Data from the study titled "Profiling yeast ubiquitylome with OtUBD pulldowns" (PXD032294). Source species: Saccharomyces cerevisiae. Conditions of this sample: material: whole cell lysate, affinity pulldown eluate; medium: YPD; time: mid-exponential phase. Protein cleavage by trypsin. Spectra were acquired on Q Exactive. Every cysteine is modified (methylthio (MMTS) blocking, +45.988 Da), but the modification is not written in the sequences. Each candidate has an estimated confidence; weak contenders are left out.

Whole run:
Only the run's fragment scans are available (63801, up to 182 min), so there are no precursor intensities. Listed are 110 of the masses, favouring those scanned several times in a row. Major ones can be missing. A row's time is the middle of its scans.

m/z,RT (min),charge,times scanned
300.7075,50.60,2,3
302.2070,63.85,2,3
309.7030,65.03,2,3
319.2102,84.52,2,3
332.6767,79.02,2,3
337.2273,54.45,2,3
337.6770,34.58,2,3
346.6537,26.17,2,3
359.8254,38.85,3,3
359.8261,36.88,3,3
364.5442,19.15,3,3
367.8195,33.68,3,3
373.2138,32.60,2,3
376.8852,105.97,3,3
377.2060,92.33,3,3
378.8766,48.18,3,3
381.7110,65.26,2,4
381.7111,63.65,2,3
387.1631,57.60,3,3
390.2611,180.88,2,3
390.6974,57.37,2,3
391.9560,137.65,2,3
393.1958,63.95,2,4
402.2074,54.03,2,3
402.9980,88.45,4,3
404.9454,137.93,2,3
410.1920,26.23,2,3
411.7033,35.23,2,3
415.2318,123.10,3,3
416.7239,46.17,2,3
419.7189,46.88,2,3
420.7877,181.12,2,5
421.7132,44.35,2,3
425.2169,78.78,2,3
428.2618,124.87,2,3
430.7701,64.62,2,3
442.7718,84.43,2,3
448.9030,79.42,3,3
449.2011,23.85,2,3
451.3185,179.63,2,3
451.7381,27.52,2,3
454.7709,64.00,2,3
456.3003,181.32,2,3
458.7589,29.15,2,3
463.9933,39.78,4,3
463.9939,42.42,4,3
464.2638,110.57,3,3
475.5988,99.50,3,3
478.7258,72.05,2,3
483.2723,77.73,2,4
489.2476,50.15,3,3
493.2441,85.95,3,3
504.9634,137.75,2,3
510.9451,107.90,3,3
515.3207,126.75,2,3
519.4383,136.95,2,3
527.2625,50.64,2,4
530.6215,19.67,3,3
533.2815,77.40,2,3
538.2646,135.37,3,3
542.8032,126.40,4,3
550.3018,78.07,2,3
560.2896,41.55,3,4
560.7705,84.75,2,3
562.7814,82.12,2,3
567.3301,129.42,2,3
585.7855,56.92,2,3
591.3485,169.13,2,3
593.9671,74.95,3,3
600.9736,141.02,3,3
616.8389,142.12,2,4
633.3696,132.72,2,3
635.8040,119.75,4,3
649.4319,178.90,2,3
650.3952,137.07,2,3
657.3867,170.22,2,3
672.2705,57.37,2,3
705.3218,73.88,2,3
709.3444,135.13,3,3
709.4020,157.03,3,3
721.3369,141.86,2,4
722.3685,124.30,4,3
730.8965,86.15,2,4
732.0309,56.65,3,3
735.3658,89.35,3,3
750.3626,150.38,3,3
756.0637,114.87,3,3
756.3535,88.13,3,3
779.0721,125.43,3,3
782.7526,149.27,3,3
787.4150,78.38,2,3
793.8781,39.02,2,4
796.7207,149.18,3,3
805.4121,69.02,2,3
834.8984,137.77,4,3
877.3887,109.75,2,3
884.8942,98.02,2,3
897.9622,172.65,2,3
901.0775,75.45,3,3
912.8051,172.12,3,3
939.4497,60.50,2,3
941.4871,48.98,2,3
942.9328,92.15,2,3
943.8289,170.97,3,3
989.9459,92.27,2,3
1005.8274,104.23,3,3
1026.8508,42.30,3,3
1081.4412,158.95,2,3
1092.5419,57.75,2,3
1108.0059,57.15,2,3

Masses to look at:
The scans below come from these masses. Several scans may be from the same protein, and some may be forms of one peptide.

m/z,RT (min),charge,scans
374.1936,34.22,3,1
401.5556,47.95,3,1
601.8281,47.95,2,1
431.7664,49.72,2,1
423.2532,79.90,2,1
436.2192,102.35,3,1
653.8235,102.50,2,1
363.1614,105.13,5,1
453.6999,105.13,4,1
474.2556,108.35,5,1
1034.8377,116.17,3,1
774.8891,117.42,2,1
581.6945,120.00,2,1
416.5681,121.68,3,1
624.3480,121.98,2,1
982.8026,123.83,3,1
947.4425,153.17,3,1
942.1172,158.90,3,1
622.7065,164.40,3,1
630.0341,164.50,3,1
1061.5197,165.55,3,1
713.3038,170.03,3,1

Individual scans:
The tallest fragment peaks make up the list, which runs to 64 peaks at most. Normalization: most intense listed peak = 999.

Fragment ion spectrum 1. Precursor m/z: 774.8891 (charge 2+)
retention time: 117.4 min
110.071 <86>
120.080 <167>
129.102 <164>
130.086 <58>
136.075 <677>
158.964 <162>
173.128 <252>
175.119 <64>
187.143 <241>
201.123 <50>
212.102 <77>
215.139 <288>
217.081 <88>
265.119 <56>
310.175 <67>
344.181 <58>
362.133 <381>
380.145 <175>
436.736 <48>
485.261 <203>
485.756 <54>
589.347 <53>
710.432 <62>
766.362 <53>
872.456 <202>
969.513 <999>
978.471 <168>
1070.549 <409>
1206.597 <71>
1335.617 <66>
Peptide candidates:
  DTYVTPPGEGFLPR (prob. 99%)
Matched peaks: immonium F (120.08) | immonium Y (136.08) | int. VT-CO (173.13) | y(1) (175.12) | int. VT (201.12) | b(2) (217.08) | int. TY (265.12) | b(3)-H2O (362.13) | b(3) (380.15) | y(8)++ (436.74) | y(9)++ (485.26) | y(5) (589.35) | parent-NH3++ (766.36) | y(8) (872.46) | y(9) (969.51) | y(10) (1070.55)

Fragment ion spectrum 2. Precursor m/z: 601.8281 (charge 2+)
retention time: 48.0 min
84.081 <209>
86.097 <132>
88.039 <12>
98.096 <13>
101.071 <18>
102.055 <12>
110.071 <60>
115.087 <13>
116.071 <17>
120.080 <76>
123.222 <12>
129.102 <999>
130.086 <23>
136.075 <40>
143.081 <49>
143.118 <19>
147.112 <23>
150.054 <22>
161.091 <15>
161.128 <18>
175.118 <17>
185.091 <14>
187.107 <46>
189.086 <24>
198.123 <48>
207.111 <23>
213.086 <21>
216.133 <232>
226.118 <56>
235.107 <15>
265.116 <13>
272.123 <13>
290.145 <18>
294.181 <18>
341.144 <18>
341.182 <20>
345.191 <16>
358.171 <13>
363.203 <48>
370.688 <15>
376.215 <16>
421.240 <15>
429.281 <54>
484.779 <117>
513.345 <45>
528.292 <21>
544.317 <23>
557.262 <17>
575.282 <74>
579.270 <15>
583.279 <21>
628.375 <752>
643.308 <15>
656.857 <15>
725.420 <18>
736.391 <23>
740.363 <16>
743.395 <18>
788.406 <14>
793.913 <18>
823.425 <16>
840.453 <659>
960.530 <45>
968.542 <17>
Peptide candidates:
  FSKPDPLKRD (prob. 99%)
Matched peaks: immonium K-NH3 (84.08) | immonium L/I (86.10) | immonium D (88.04) | immonium F (120.08) | int. PD-CO (185.09) | int. SK-H2O (198.12) | a(2) (207.11) | int. PD (213.09) | int. SK (216.13) | b(2) (235.11) | y(2) (290.15) | int. KPD (341.18) | b(3)-H2O (345.19) | b(3) (363.20) | y(8)++ (484.78) | y(9)++ (528.29) | b(5)-H2O (557.26) | b(5) (575.28) | y(5) (628.38) | y(6) (743.40) | y(7)-NH3 (823.43) | y(7) (840.45) | y(8) (968.54)

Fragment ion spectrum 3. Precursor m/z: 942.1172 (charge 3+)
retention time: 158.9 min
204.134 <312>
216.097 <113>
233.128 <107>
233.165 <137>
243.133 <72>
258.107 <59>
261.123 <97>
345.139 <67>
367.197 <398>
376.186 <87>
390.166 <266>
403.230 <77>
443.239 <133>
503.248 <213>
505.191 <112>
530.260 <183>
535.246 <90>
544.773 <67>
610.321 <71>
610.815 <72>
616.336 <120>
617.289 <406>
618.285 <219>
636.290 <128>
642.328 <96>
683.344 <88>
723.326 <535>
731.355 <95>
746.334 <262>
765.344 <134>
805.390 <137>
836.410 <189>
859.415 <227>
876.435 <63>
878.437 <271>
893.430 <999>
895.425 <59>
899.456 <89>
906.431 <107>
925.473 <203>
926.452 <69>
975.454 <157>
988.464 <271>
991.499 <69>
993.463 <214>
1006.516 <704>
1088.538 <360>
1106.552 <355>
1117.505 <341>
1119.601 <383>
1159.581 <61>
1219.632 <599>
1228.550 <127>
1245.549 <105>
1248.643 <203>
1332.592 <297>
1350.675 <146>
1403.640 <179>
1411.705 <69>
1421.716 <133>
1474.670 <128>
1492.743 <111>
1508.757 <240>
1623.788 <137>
Peptide candidates:
  VYLEHYTSILMAASQEELESYYGK (prob. 99%)
Matched peaks: y(2) (204.13) | int. SQ (216.10) | int. LE (243.13) | int. QE (258.11) | int. SQE (345.14) | y(3) (367.20) | y(4) (530.26) | b(9)-H2O++ (544.77) | b(10)++ (610.32) | y(5) (617.29) | b(5) (642.33) | y(6) (746.33) | b(6) (805.39) | y(7) (859.42) | a(7) (878.44) | b(7) (906.43) | b(8)-H2O (975.45) | y(8) (988.46) | b(8) (993.46) | b(9)-H2O (1088.54) | b(9) (1106.55) | y(9) (1117.51) | b(10) (1219.63) | y(10)-NH3 (1228.55) | y(10) (1245.55) | y(11) (1332.59) | b(11) (1350.68) | y(12) (1403.64) | b(12) (1421.72) | y(13) (1474.67) | b(13) (1492.74)

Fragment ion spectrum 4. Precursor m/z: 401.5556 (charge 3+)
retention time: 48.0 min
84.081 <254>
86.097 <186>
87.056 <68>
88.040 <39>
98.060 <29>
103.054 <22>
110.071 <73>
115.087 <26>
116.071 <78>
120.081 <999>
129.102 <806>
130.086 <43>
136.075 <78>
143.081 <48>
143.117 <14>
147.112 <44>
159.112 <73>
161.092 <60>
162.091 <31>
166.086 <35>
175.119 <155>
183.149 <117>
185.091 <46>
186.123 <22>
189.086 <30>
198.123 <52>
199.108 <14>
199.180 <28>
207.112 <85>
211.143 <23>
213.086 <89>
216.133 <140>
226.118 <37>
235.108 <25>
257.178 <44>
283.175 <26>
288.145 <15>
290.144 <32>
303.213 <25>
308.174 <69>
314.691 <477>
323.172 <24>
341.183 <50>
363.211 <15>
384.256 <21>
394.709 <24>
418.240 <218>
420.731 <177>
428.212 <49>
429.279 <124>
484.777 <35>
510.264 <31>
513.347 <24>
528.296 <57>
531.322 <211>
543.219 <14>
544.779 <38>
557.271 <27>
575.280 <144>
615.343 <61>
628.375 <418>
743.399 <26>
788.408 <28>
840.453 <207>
The same neutral mass as scan 2, in a different charge state and at about the same time. Recurring here: scan 2's b(2), b(5), y(2), y(5), y(6), y(7), y(8)++ and y(9)++.
Peptide candidates:
  FSKPDPLKRD (prob. 99%)
Matched peaks: immonium K-NH3 (84.08) | immonium L/I (86.10) | immonium D (88.04) | immonium F (120.08) | int. PL-CO (183.15) | int. PD-CO (185.09) | int. SK-H2O (198.12) | a(2) (207.11) | int. PL (211.14) | int. PD (213.09) | int. SK (216.13) | b(2) (235.11) | b(5)++ (288.15) | y(2) (290.14) | y(5)++ (314.69) | int. KPD (341.18) | y(3) (418.24) | y(7)++ (420.73) | int. SKPD (428.21) | y(8)++ (484.78) | y(9)++ (528.30) | y(4) (531.32) | b(5)-H2O (557.27) | b(5) (575.28) | y(5) (628.38) | y(6) (743.40) | y(7) (840.45)

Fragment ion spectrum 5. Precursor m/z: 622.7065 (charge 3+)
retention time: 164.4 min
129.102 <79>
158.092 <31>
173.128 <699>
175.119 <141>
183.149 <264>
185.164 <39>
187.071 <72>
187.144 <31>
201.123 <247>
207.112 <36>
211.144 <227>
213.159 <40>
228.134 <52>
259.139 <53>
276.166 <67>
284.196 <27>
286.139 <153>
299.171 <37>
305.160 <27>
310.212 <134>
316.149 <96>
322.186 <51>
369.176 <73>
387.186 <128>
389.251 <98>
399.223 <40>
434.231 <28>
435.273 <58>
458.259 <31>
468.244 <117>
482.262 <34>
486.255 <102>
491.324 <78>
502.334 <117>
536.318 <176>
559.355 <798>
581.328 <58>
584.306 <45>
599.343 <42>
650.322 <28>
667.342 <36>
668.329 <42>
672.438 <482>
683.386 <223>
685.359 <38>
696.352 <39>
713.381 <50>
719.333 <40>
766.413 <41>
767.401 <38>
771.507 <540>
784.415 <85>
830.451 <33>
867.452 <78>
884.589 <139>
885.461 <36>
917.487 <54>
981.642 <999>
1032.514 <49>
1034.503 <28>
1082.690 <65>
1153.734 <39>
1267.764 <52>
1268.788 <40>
Peptide candidates:
  TVDAVLNATPIVLGLITR (prob. 99%)
Matched peaks: y(1)-NH3 (158.09) | a(2) (173.13) | y(1) (175.12) | int. PI-CO (183.15) | int. VL-CO (185.16) | int. DA (187.07) | b(2) (201.12) | int. PI (211.14) | int. VL (213.16) | int. LN (228.13) | y(2)-NH3 (259.14) | y(2) (276.17) | int. AVL (284.20) | int. VDA (286.14) | int. LNA (299.17) | int. PIV (310.21) | b(3) (316.15) | b(4)-H2O (369.18) | b(4) (387.19) | y(3) (389.25) | int. DAVL (399.22) | a(5) (458.26) | b(5)-H2O (468.24) | b(5) (486.26) | y(9)++ (491.32) | y(4) (502.33) | y(5) (559.36) | b(6)-H2O (581.33) | b(6) (599.34) | y(6) (672.44) | b(7)-NH3 (696.35) | b(7) (713.38) | b(8)-H2O (766.41) | y(7) (771.51) | b(8) (784.42) | b(9)-H2O (867.45) | y(8) (884.59) | b(9) (885.46) | y(9) (981.64) | y(10) (1082.69) | y(11) (1153.73) | y(12) (1267.76)

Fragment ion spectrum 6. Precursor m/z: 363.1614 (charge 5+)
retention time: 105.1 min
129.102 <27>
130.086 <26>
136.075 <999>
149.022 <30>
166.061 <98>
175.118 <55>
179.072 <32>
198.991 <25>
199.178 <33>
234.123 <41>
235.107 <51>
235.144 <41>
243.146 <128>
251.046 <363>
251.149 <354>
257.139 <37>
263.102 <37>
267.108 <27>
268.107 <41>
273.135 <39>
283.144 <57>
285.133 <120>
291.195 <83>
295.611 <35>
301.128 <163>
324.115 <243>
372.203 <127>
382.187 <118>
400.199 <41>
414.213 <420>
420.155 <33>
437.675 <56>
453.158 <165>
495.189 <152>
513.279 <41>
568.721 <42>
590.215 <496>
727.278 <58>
Peptide candidates:
  IHYVYFDFHHECR (prob. 99%)
Matched peaks: immonium Y (136.08) | y(1) (175.12) | int. FD-CO (235.11) | b(2) (251.15) | int. FH-CO (257.14) | int. FD (263.10) | int. HE (267.11) | int. HY-CO (273.14) | int. FH (285.13) | y(4)++ (295.61) | int. HY (301.13) | y(2) (324.12) | int. HYV (400.20) | b(3) (414.21) | y(6)++ (437.68) | y(3) (453.16) | y(7)++ (495.19) | b(4) (513.28) | y(8)++ (568.72) | y(4) (590.22) | y(5) (727.28)

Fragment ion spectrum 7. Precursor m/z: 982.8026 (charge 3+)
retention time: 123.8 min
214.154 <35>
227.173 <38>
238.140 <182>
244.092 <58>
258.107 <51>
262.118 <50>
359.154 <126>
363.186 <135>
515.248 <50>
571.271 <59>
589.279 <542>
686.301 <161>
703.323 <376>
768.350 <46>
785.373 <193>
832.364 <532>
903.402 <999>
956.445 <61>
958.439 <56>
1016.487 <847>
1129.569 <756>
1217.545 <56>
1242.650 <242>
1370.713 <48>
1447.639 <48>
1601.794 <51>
Peptide candidates:
  GVDKDGNVGNFNETEQILLAENPESEK (prob. 99%)
Matched peaks: int. IL (227.17) | int. NE (244.09) | int. EQ (258.11) | int. NF (262.12) | int. DKD (359.15) | y(3) (363.19) | b(5) (515.25) | y(5)-H2O (571.27) | y(5) (589.28) | b(7) (686.30) | y(6) (703.32) | b(8)-NH3 (768.35) | b(8) (785.37) | y(7) (832.36) | y(8) (903.40) | b(10) (956.45) | y(9) (1016.49) | y(10) (1129.57) | b(12) (1217.55) | y(11) (1242.65) | y(12) (1370.71) | b(14) (1447.64)

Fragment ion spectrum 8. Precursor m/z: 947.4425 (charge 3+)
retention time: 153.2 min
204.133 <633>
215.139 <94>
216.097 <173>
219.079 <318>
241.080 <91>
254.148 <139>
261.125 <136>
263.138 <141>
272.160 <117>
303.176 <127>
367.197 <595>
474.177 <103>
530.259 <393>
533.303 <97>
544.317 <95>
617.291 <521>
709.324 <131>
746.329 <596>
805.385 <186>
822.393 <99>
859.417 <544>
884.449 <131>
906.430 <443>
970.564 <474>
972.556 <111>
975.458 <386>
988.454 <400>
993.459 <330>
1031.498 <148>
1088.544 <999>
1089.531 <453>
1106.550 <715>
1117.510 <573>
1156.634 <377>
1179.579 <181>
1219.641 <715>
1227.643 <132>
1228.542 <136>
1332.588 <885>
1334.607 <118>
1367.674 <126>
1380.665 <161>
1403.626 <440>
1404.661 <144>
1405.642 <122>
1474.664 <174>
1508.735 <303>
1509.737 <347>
Against scan 3, the neutral mass is about 15.98 Da heavier. Recurring here: that scan's y(5), y(6), y(7), y(8), y(9), y(11), y(12) and y(13). Moved by the same mass: that scan's b(13) to 1508.74.
Peptide candidates:
  VYLEHYTSILM[Oxidation]AASQEELESYYGK (prob. 90%)
Matched peaks: y(2) (204.13) | int. SQ (216.10) | int. M[Oxidation]A (219.08) | int. LM[Oxidation] (261.13) | b(2) (263.14) | y(3) (367.20) | y(4) (530.26) | y(5) (617.29) | y(6) (746.33) | b(6) (805.39) | y(7) (859.42) | b(7) (906.43) | b(8)-H2O (975.46) | y(8) (988.45) | b(8) (993.46) | b(9)-H2O (1088.54) | b(9) (1106.55) | y(9) (1117.51) | b(10) (1219.64) | y(10)-NH3 (1228.54) | y(11) (1332.59) | y(12) (1403.63) | y(13) (1474.66) | b(13) (1508.74) | b(13) iso1 (1509.74)

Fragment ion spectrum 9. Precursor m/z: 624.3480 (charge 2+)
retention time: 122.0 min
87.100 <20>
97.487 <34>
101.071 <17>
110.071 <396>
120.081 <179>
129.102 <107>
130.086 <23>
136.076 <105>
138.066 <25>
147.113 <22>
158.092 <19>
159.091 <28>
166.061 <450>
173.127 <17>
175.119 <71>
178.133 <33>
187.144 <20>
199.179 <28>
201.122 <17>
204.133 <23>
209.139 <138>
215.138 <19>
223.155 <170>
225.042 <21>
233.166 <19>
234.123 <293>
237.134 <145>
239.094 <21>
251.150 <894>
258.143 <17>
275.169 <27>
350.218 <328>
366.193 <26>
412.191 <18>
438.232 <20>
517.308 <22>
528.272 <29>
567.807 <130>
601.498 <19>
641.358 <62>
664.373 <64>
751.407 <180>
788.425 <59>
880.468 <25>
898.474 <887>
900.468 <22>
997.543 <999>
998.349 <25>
Peptide candidates:
  IHVFSFLQTR (prob. 99%)
Matched peaks: immonium Q (101.07) | immonium H (110.07) | immonium F (120.08) | y(1)-NH3 (158.09) | y(1) (175.12) | int. HV-CO (209.14) | a(2) (223.16) | int. HV (237.13) | b(2) (251.15) | b(3) (350.22) | b(6)++ (366.19) | y(4) (517.31) | y(9)++ (567.81) | y(5) (664.37) | y(6) (751.41) | y(7)-H2O (880.47) | y(7) (898.47) | y(8) (997.54)

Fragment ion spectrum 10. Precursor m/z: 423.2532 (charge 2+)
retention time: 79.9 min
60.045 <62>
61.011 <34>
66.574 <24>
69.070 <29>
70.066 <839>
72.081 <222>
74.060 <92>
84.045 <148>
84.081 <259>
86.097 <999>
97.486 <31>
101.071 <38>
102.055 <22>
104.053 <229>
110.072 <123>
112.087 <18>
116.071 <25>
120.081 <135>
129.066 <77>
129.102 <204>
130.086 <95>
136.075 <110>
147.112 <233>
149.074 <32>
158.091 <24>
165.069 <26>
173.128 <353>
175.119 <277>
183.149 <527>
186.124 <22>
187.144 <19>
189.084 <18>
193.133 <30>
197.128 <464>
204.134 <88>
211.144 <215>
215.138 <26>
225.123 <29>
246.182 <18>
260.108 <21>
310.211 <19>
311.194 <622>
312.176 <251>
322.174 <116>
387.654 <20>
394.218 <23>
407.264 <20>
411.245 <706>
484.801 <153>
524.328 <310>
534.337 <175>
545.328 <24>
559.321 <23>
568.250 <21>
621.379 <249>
Peptide candidates:
  [Gln->pyro-Glu]-QIPIVHR (prob. 99%)
Matched peaks: immonium P (70.07) | immonium V (72.08) | a(1) (84.05) | immonium L/I (86.10) | immonium Q (101.07) | immonium H (110.07) | immonium R-NH3 (112.09) | y(1)-NH3 (158.09) | y(1) (175.12) | int. IP-CO (183.15) | a(2) (197.13) | int. IP (211.14) | b(2) (225.12) | int. PIV (310.21) | y(5)++ (311.19) | y(2) (312.18) | b(3) (322.17) | y(3)-NH3 (394.22) | y(3) (411.25) | y(4) (524.33) | y(5) (621.38)

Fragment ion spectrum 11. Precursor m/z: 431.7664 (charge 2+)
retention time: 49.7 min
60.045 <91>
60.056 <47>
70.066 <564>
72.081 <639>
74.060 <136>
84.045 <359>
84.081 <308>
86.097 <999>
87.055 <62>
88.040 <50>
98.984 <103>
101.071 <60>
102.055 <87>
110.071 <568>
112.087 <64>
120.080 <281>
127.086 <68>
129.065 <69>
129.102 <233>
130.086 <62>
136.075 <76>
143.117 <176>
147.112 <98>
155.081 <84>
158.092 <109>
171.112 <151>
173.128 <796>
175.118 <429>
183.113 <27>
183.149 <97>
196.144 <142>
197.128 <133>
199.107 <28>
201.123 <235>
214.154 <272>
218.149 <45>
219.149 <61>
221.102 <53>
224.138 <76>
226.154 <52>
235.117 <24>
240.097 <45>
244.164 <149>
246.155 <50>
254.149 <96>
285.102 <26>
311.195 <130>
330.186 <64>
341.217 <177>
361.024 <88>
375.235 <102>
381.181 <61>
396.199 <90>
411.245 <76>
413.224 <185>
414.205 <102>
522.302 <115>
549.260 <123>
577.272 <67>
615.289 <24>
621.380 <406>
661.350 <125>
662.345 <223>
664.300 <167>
Relative to scan 10, this peptide measures about 17.03 Da heavier. Shared peaks include that scan's y(1), y(3), y(5) and y(5)++.
Peptide candidates:
  QIPIVHR (prob. 70%)
Matched peaks: immonium P (70.07) | immonium V (72.08) | immonium Q-NH3 (84.05) | immonium L/I (86.10) | a(1) (101.07) | immonium H (110.07) | immonium R-NH3 (112.09) | y(1)-NH3 (158.09) | y(1) (175.12) | a(2) (214.15) | b(2)-H2O (224.14) | y(5)++ (311.20) | y(3) (411.25) | y(5) (621.38)

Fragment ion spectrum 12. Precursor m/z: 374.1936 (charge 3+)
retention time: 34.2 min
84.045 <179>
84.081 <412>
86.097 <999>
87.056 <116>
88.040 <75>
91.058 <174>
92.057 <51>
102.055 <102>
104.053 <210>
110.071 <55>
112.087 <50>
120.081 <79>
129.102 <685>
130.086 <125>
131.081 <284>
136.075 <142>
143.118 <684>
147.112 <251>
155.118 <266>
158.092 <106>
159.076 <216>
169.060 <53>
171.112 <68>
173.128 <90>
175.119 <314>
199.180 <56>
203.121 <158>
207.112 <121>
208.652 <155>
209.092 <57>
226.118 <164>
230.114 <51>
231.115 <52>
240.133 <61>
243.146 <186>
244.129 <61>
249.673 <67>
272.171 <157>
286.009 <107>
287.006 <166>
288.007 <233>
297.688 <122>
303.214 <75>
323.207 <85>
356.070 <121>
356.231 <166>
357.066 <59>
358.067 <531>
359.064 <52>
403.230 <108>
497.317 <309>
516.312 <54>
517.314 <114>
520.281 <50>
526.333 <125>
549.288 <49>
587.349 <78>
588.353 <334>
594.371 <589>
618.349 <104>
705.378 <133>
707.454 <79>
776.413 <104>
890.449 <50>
Peptide candidates:
  VMNASDDKIK (prob. 99%)
Matched peaks: immonium K-NH3 (84.08) | immonium L/I (86.10) | immonium N (87.06) | immonium D (88.04) | immonium M (104.05) | y(1)-H2O (129.10) | y(1)-NH3 (130.09) | y(1) (147.11) | a(2) (203.12) | b(2) (231.12) | y(5) (618.35) | y(6) (705.38) | y(7) (776.41) | y(8) (890.45)
Apparently also in the isolation window: GINKIPPKPR (3+, m/z 373.90): b(2) (171.11) | y(1) (175.12) | y(2) (272.17) | y(4) (497.32) | b(5) (526.33) | y(5) (594.37) | y(6) (707.45)

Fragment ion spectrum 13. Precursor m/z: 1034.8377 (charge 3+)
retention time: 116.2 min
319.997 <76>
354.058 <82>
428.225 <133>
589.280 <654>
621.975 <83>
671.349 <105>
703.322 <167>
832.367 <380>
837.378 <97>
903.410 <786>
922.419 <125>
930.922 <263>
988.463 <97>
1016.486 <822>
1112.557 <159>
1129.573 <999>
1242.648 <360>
Compared with scan 7, the neutral mass is about 156.11 Da heavier. The peaks in common include scan 7's y(5), y(6), y(7), y(8), y(9), y(10) and y(11). Moved by the same mass: that scan's b(5) to 671.35 (b(6) here), b(10) to 1112.56 (b(11) here).
Peptide candidates:
  RGVDKDGNVGNFNETEQILLAENPESEK (prob. 90%)
Matched peaks: b(4) (428.23) | y(5) (589.28) | b(6) (671.35) | y(6) (703.32) | y(7) (832.37) | y(8) (903.41) | b(17)-NH3++ (922.42) | b(17)++ (930.92) | y(9) (1016.49) | b(11) (1112.56) | y(10) (1129.57) | y(11) (1242.65)

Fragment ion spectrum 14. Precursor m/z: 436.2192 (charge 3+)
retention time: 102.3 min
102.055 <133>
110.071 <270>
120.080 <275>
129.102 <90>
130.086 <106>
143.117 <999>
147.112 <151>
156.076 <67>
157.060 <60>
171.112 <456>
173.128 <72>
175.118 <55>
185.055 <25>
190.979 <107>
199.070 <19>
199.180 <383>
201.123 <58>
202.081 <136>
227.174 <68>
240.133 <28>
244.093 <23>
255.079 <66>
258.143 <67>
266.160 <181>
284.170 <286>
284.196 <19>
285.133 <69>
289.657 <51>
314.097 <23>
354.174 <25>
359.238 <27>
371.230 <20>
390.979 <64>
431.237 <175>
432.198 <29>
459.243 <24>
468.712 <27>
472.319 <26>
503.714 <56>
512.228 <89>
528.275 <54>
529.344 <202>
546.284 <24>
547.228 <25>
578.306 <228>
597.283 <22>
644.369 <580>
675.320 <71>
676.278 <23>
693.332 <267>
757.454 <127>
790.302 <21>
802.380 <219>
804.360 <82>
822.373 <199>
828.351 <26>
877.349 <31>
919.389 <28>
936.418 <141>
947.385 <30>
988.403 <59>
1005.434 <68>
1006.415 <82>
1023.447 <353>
Peptide candidates:
  LGLSNEDFFHK (prob. 99%)
Matched peaks: immonium E (102.06) | immonium H (110.07) | immonium F (120.08) | y(1)-H2O (129.10) | y(1)-NH3 (130.09) | a(2) (143.12) | y(1) (147.11) | b(2) (171.11) | int. LS-CO (173.13) | int. LS (201.12) | int. SN (202.08) | int. GLS-H2O (240.13) | int. NE (244.09) | int. GLS (258.14) | y(2)-H2O (266.16) | y(2) (284.17) | b(3) (284.20) | int. FH (285.13) | y(4)++ (289.66) | b(4) (371.23) | y(3) (431.24) | int. FFH (432.20) | y(7)++ (468.71) | y(8)-NH3++ (503.71) | y(8)++ (512.23) | int. DFFH (547.23) | y(4) (578.31) | y(10)++ (597.28) | y(5)-H2O (675.32) | y(5) (693.33) | y(6)-H2O (804.36) | y(6) (822.37) | y(7)-NH3 (919.39) | y(7) (936.42) | y(8)-H2O (1005.43) | y(8)-NH3 (1006.42) | y(8) (1023.45)

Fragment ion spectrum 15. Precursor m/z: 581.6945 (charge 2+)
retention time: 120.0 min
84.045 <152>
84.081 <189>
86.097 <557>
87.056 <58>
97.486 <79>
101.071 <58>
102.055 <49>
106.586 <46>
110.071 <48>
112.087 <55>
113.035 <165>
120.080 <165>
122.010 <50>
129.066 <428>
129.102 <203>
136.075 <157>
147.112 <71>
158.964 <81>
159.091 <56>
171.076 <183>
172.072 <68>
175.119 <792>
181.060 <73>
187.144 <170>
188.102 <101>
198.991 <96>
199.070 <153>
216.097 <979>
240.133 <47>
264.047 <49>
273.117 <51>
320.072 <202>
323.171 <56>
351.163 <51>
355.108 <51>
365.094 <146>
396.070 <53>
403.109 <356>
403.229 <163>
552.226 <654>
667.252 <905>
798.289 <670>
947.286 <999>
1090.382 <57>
Peptide candidates:
  TNCMDCLDR (prob. 99%)
Matched peaks: immonium L/I (86.10) | immonium N (87.06) | immonium R-NH3 (112.09) | y(1) (175.12) | a(2) (188.10) | b(2)-NH3 (199.07) | b(2) (216.10) | int. NC (264.05) | y(2)-NH3 (273.12) | b(3) (365.09) | int. CMD (396.07) | y(3) (403.23) | y(4) (552.23) | y(5) (667.25) | y(6) (798.29) | y(7) (947.29)

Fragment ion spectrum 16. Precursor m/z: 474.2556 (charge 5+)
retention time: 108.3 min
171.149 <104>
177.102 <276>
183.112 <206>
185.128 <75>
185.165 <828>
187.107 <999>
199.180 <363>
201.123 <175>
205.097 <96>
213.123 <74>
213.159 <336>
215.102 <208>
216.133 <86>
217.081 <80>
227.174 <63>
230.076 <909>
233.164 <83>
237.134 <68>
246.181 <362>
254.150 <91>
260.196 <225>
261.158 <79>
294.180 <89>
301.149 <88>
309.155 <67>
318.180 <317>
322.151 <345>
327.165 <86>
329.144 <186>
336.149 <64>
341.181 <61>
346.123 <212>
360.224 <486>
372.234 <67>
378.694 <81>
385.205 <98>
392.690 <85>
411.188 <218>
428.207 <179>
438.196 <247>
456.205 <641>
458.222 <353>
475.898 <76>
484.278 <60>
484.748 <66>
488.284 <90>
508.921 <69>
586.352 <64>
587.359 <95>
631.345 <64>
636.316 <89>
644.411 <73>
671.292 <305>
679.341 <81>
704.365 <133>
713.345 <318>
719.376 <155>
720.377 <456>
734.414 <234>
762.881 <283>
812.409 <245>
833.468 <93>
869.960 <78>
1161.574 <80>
Peptide candidates:
  LVDVGFLVVHQTHDKEQQFK (prob. 90%)
Matched peaks: a(2) (185.17) | b(2) (213.16) | y(2) (294.18) | y(11)+++ (475.90) | b(5) (484.28) | y(12)+++ (508.92) | b(6) (631.35) | y(5) (679.34) | y(11)++ (713.35) | y(12)++ (762.88) | y(13)++ (812.41)

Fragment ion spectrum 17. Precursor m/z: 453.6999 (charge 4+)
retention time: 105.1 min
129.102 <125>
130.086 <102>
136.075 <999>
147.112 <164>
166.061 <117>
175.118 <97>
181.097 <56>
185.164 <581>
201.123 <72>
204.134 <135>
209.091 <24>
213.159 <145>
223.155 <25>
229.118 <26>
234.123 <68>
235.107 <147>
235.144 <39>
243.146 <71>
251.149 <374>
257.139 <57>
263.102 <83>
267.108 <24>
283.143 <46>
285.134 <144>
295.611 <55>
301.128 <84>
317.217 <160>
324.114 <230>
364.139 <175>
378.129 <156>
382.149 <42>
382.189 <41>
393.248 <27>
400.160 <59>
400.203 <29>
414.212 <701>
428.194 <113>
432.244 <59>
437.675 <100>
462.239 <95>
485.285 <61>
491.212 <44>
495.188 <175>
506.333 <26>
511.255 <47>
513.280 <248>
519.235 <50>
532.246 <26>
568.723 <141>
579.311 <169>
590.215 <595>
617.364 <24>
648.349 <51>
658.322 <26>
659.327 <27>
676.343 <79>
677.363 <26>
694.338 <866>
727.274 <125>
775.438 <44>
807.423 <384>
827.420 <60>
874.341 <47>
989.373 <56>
The same neutral mass as scan 6, in a different charge state and at about the same time. The peaks in common include that scan's y(1), y(2), y(4), y(4)++, y(5), y(6)++, y(7)++ and y(8)++.
Peptide candidates:
  IHYVYFDFHHECR (prob. 99%)
Matched peaks: immonium Y (136.08) | y(1) (175.12) | a(2) (223.16) | int. FD-CO (235.11) | b(2) (251.15) | int. FH-CO (257.14) | int. FD (263.10) | int. HE (267.11) | int. FH (285.13) | y(4)++ (295.61) | int. HY (301.13) | y(2) (324.11) | y(5)++ (364.14) | int. DFH (400.16) | b(3) (414.21) | y(6)++ (437.68) | a(4) (485.29) | y(7)++ (495.19) | b(4) (513.28) | y(8)++ (568.72) | y(4) (590.22) | a(5) (648.35) | b(5) (676.34) | y(5) (727.27) | y(6) (874.34) | y(7) (989.37)
Apparently also in the isolation window: VLDFDLGK (2+, m/z 453.75): y(1) (147.11) | y(2) (204.13) | b(2) (213.16) | y(3) (317.22) | y(4) (432.24) | y(5) (579.31) | y(6) (694.34) | y(7) (807.42)

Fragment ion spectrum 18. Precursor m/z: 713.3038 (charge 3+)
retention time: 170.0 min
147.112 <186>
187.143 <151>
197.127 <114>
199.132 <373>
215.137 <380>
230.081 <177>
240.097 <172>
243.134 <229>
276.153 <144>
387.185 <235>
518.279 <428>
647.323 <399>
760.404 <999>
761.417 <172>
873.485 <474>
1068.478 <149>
Peptide candidates:
  YM[Oxidation]SIAQCCEQLLEIEEK (prob. 90%)
Matched peaks: y(1) (147.11) | int. LE-CO (215.14) | int. LE (243.13) | y(2) (276.15) | y(3)-H2O (387.19) | y(4) (518.28) | y(5) (647.32) | y(6) (760.40) | y(7) (873.49)

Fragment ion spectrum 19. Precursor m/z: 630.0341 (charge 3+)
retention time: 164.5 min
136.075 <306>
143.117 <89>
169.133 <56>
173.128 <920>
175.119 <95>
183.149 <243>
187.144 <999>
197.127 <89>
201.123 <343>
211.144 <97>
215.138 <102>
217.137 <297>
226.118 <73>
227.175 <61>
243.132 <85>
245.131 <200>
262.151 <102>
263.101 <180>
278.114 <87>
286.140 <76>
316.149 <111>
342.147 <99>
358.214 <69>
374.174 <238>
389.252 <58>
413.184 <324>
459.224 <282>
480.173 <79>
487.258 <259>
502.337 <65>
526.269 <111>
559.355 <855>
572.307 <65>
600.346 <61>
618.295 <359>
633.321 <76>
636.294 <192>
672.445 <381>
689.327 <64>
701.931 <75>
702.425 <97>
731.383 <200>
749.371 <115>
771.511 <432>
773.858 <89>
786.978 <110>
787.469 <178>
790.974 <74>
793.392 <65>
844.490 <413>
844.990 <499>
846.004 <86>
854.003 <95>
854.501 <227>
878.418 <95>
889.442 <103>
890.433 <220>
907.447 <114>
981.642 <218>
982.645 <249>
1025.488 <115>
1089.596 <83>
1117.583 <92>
Peptide candidates: unidentified

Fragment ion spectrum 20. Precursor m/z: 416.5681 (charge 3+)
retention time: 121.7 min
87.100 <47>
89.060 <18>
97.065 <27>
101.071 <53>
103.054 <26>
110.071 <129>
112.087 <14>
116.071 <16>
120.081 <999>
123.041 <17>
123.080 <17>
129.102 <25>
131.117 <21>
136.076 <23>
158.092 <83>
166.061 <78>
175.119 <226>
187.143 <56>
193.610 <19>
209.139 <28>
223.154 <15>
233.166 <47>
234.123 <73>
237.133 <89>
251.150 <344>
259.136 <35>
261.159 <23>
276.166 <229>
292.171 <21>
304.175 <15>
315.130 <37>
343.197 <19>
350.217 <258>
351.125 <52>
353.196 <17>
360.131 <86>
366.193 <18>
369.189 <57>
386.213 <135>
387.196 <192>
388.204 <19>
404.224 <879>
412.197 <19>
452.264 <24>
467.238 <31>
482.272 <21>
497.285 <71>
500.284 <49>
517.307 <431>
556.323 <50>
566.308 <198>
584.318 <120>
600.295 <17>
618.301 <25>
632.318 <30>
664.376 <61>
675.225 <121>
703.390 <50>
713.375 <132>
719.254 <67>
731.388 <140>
The same neutral mass as scan 9, at another charge and at about the same time. Recurring here: scan 9's b(2), b(3), b(6)++, y(1), y(4) and y(5).
Peptide candidates:
  IHVFSFLQTR (prob. 99%)
Matched peaks: immonium Q (101.07) | immonium H (110.07) | immonium R-NH3 (112.09) | immonium F (120.08) | y(1)-NH3 (158.09) | y(1) (175.12) | y(3)-H2O++ (193.61) | int. HV-CO (209.14) | a(2) (223.15) | int. FL-CO (233.17) | int. HV (237.13) | b(2) (251.15) | y(2)-NH3 (259.14) | int. FL (261.16) | y(2) (276.17) | int. LQT (343.20) | b(3) (350.22) | b(6)++ (366.19) | y(3)-H2O (386.21) | y(3)-NH3 (387.20) | y(3) (404.22) | b(4) (497.29) | y(4)-NH3 (500.28) | y(4) (517.31) | a(5) (556.32) | b(5)-H2O (566.31) | b(5) (584.32) | y(5) (664.38) | a(6) (703.39) | b(6)-H2O (713.38) | b(6) (731.39)

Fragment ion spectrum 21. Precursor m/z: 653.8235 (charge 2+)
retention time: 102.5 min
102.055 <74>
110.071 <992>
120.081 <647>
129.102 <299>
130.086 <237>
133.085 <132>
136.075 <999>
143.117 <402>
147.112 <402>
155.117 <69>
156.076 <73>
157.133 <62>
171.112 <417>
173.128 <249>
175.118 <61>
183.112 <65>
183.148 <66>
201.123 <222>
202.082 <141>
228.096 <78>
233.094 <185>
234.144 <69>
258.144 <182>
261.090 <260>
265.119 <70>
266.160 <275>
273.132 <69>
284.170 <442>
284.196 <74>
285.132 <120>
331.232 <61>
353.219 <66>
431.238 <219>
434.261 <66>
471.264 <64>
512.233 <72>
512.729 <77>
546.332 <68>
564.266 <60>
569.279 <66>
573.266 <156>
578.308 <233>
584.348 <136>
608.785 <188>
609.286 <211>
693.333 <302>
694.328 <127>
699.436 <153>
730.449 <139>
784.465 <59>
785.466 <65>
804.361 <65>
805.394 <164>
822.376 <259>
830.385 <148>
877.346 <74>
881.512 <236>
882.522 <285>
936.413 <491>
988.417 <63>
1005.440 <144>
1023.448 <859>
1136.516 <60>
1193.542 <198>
The same neutral mass as scan 14, at another charge and at about the same time. Shared peaks include that scan's y(2), y(3), y(4), y(5), y(6), y(7), y(8) and y(8)++.
Peptide candidates:
  LGLSNEDFFHK (prob. 99%)
Matched peaks: immonium E (102.06) | immonium H (110.07) | immonium F (120.08) | y(1)-H2O (129.10) | y(1)-NH3 (130.09) | a(2) (143.12) | y(1) (147.11) | b(2) (171.11) | int. LS-CO (173.13) | int. LS-H2O (183.11) | int. LS (201.12) | int. SN (202.08) | int. GLS (258.14) | y(2)-H2O (266.16) | y(2) (284.17) | b(3) (284.20) | int. FH (285.13) | b(4)-H2O (353.22) | y(3) (431.24) | y(8)++ (512.23) | y(4) (578.31) | y(5) (693.33) | y(6)-H2O (804.36) | y(6) (822.38) | y(7) (936.41) | y(8)-H2O (1005.44) | y(8) (1023.45) | y(10) (1193.54)

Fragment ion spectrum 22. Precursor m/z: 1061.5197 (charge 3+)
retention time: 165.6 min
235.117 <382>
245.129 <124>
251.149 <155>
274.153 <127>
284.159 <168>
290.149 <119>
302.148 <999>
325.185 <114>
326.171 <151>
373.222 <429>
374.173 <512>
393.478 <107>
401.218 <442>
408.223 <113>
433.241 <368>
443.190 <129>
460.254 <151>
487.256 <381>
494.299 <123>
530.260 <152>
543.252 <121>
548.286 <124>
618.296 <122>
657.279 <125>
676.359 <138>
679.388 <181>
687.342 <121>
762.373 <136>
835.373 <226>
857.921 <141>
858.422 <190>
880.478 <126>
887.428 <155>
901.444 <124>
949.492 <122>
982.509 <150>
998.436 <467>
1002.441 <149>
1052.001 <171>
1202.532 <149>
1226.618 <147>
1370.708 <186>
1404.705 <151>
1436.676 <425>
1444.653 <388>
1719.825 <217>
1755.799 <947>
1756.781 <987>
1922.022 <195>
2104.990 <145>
Peptide candidates:
  AEPGFVFFIAPHLPVDLEAEDEAFTTYR via the M+1 peak (prob. 90%)
Matched peaks: y(11)-H2O++ (657.28) | y(5) (687.34) | y(7) (887.43) | y(8) (1002.44) | y(18)++ (1052.00) | y(10) (1202.53) | y(12) (1444.65) | y(15) (1755.80)

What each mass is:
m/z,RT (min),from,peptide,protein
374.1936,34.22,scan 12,VMNASDDKIK,PMI40
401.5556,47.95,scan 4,FSKPDPLKRD,SAC1
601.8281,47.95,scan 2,FSKPDPLKRD,SAC1
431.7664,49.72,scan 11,QIPIVHR (uncertain),"SEC11, if the peptide is right"
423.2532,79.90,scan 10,[Gln->pyro-Glu]-QIPIVHR,SEC11
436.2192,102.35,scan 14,LGLSNEDFFHK,SAC1
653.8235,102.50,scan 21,LGLSNEDFFHK,SAC1
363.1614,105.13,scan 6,IHYVYFDFHHECR,SAC1
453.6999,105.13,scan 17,IHYVYFDFHHECR,SAC1
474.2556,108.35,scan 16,LVDVGFLVVHQTHDKEQQFK,SAC1
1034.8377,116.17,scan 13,RGVDKDGNVGNFNETEQILLAENPESEK,SAC1
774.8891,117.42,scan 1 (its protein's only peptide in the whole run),DTYVTPPGEGFLPR,KAE1 (rests on one peptide)
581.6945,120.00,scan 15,TNCMDCLDR,SAC1
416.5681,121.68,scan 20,IHVFSFLQTR,SAC1
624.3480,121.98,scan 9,IHVFSFLQTR,SAC1
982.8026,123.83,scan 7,GVDKDGNVGNFNETEQILLAENPESEK,SAC1
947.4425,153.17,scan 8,VYLEHYTSILM[Oxidation]AASQEELESYYGK,DPH5
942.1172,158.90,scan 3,VYLEHYTSILMAASQEELESYYGK,DPH5
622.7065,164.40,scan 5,TVDAVLNATPIVLGLITR,SAC1
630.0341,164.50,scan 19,unknown,-
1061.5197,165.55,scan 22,AEPGFVFFIAPHLPVDLEAEDEAFTTYR via the M+1 peak,PMI40
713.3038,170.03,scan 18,YM[Oxidation]SIAQCCEQLLEIEEK,DPH5

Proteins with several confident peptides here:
- Scans 2, 4, 5, 6, 7, 9, 13, 14, 15, 16, 17, 20 and 21: 9 peptides of Phosphatidylinositol-3-phosphatase SAC1 (SAC1, P32368). These scans cover residues 189-206, 219-256, 330-342, 359-369, 390-398, 585-604 and 614-623 of its 623 residues.
- Scans 3, 8 and 18: 2 peptides of Diphthine methyl ester synthase (DPH5, P32469). These scans cover residues 29-52 and 188-204 of its 300 residues.
- Scans 12 and 22: 2 peptides of Mannose-6-phosphate isomerase (PMI40, P29952). These scans cover residues 207-216 and 396-423 of its 429 residues.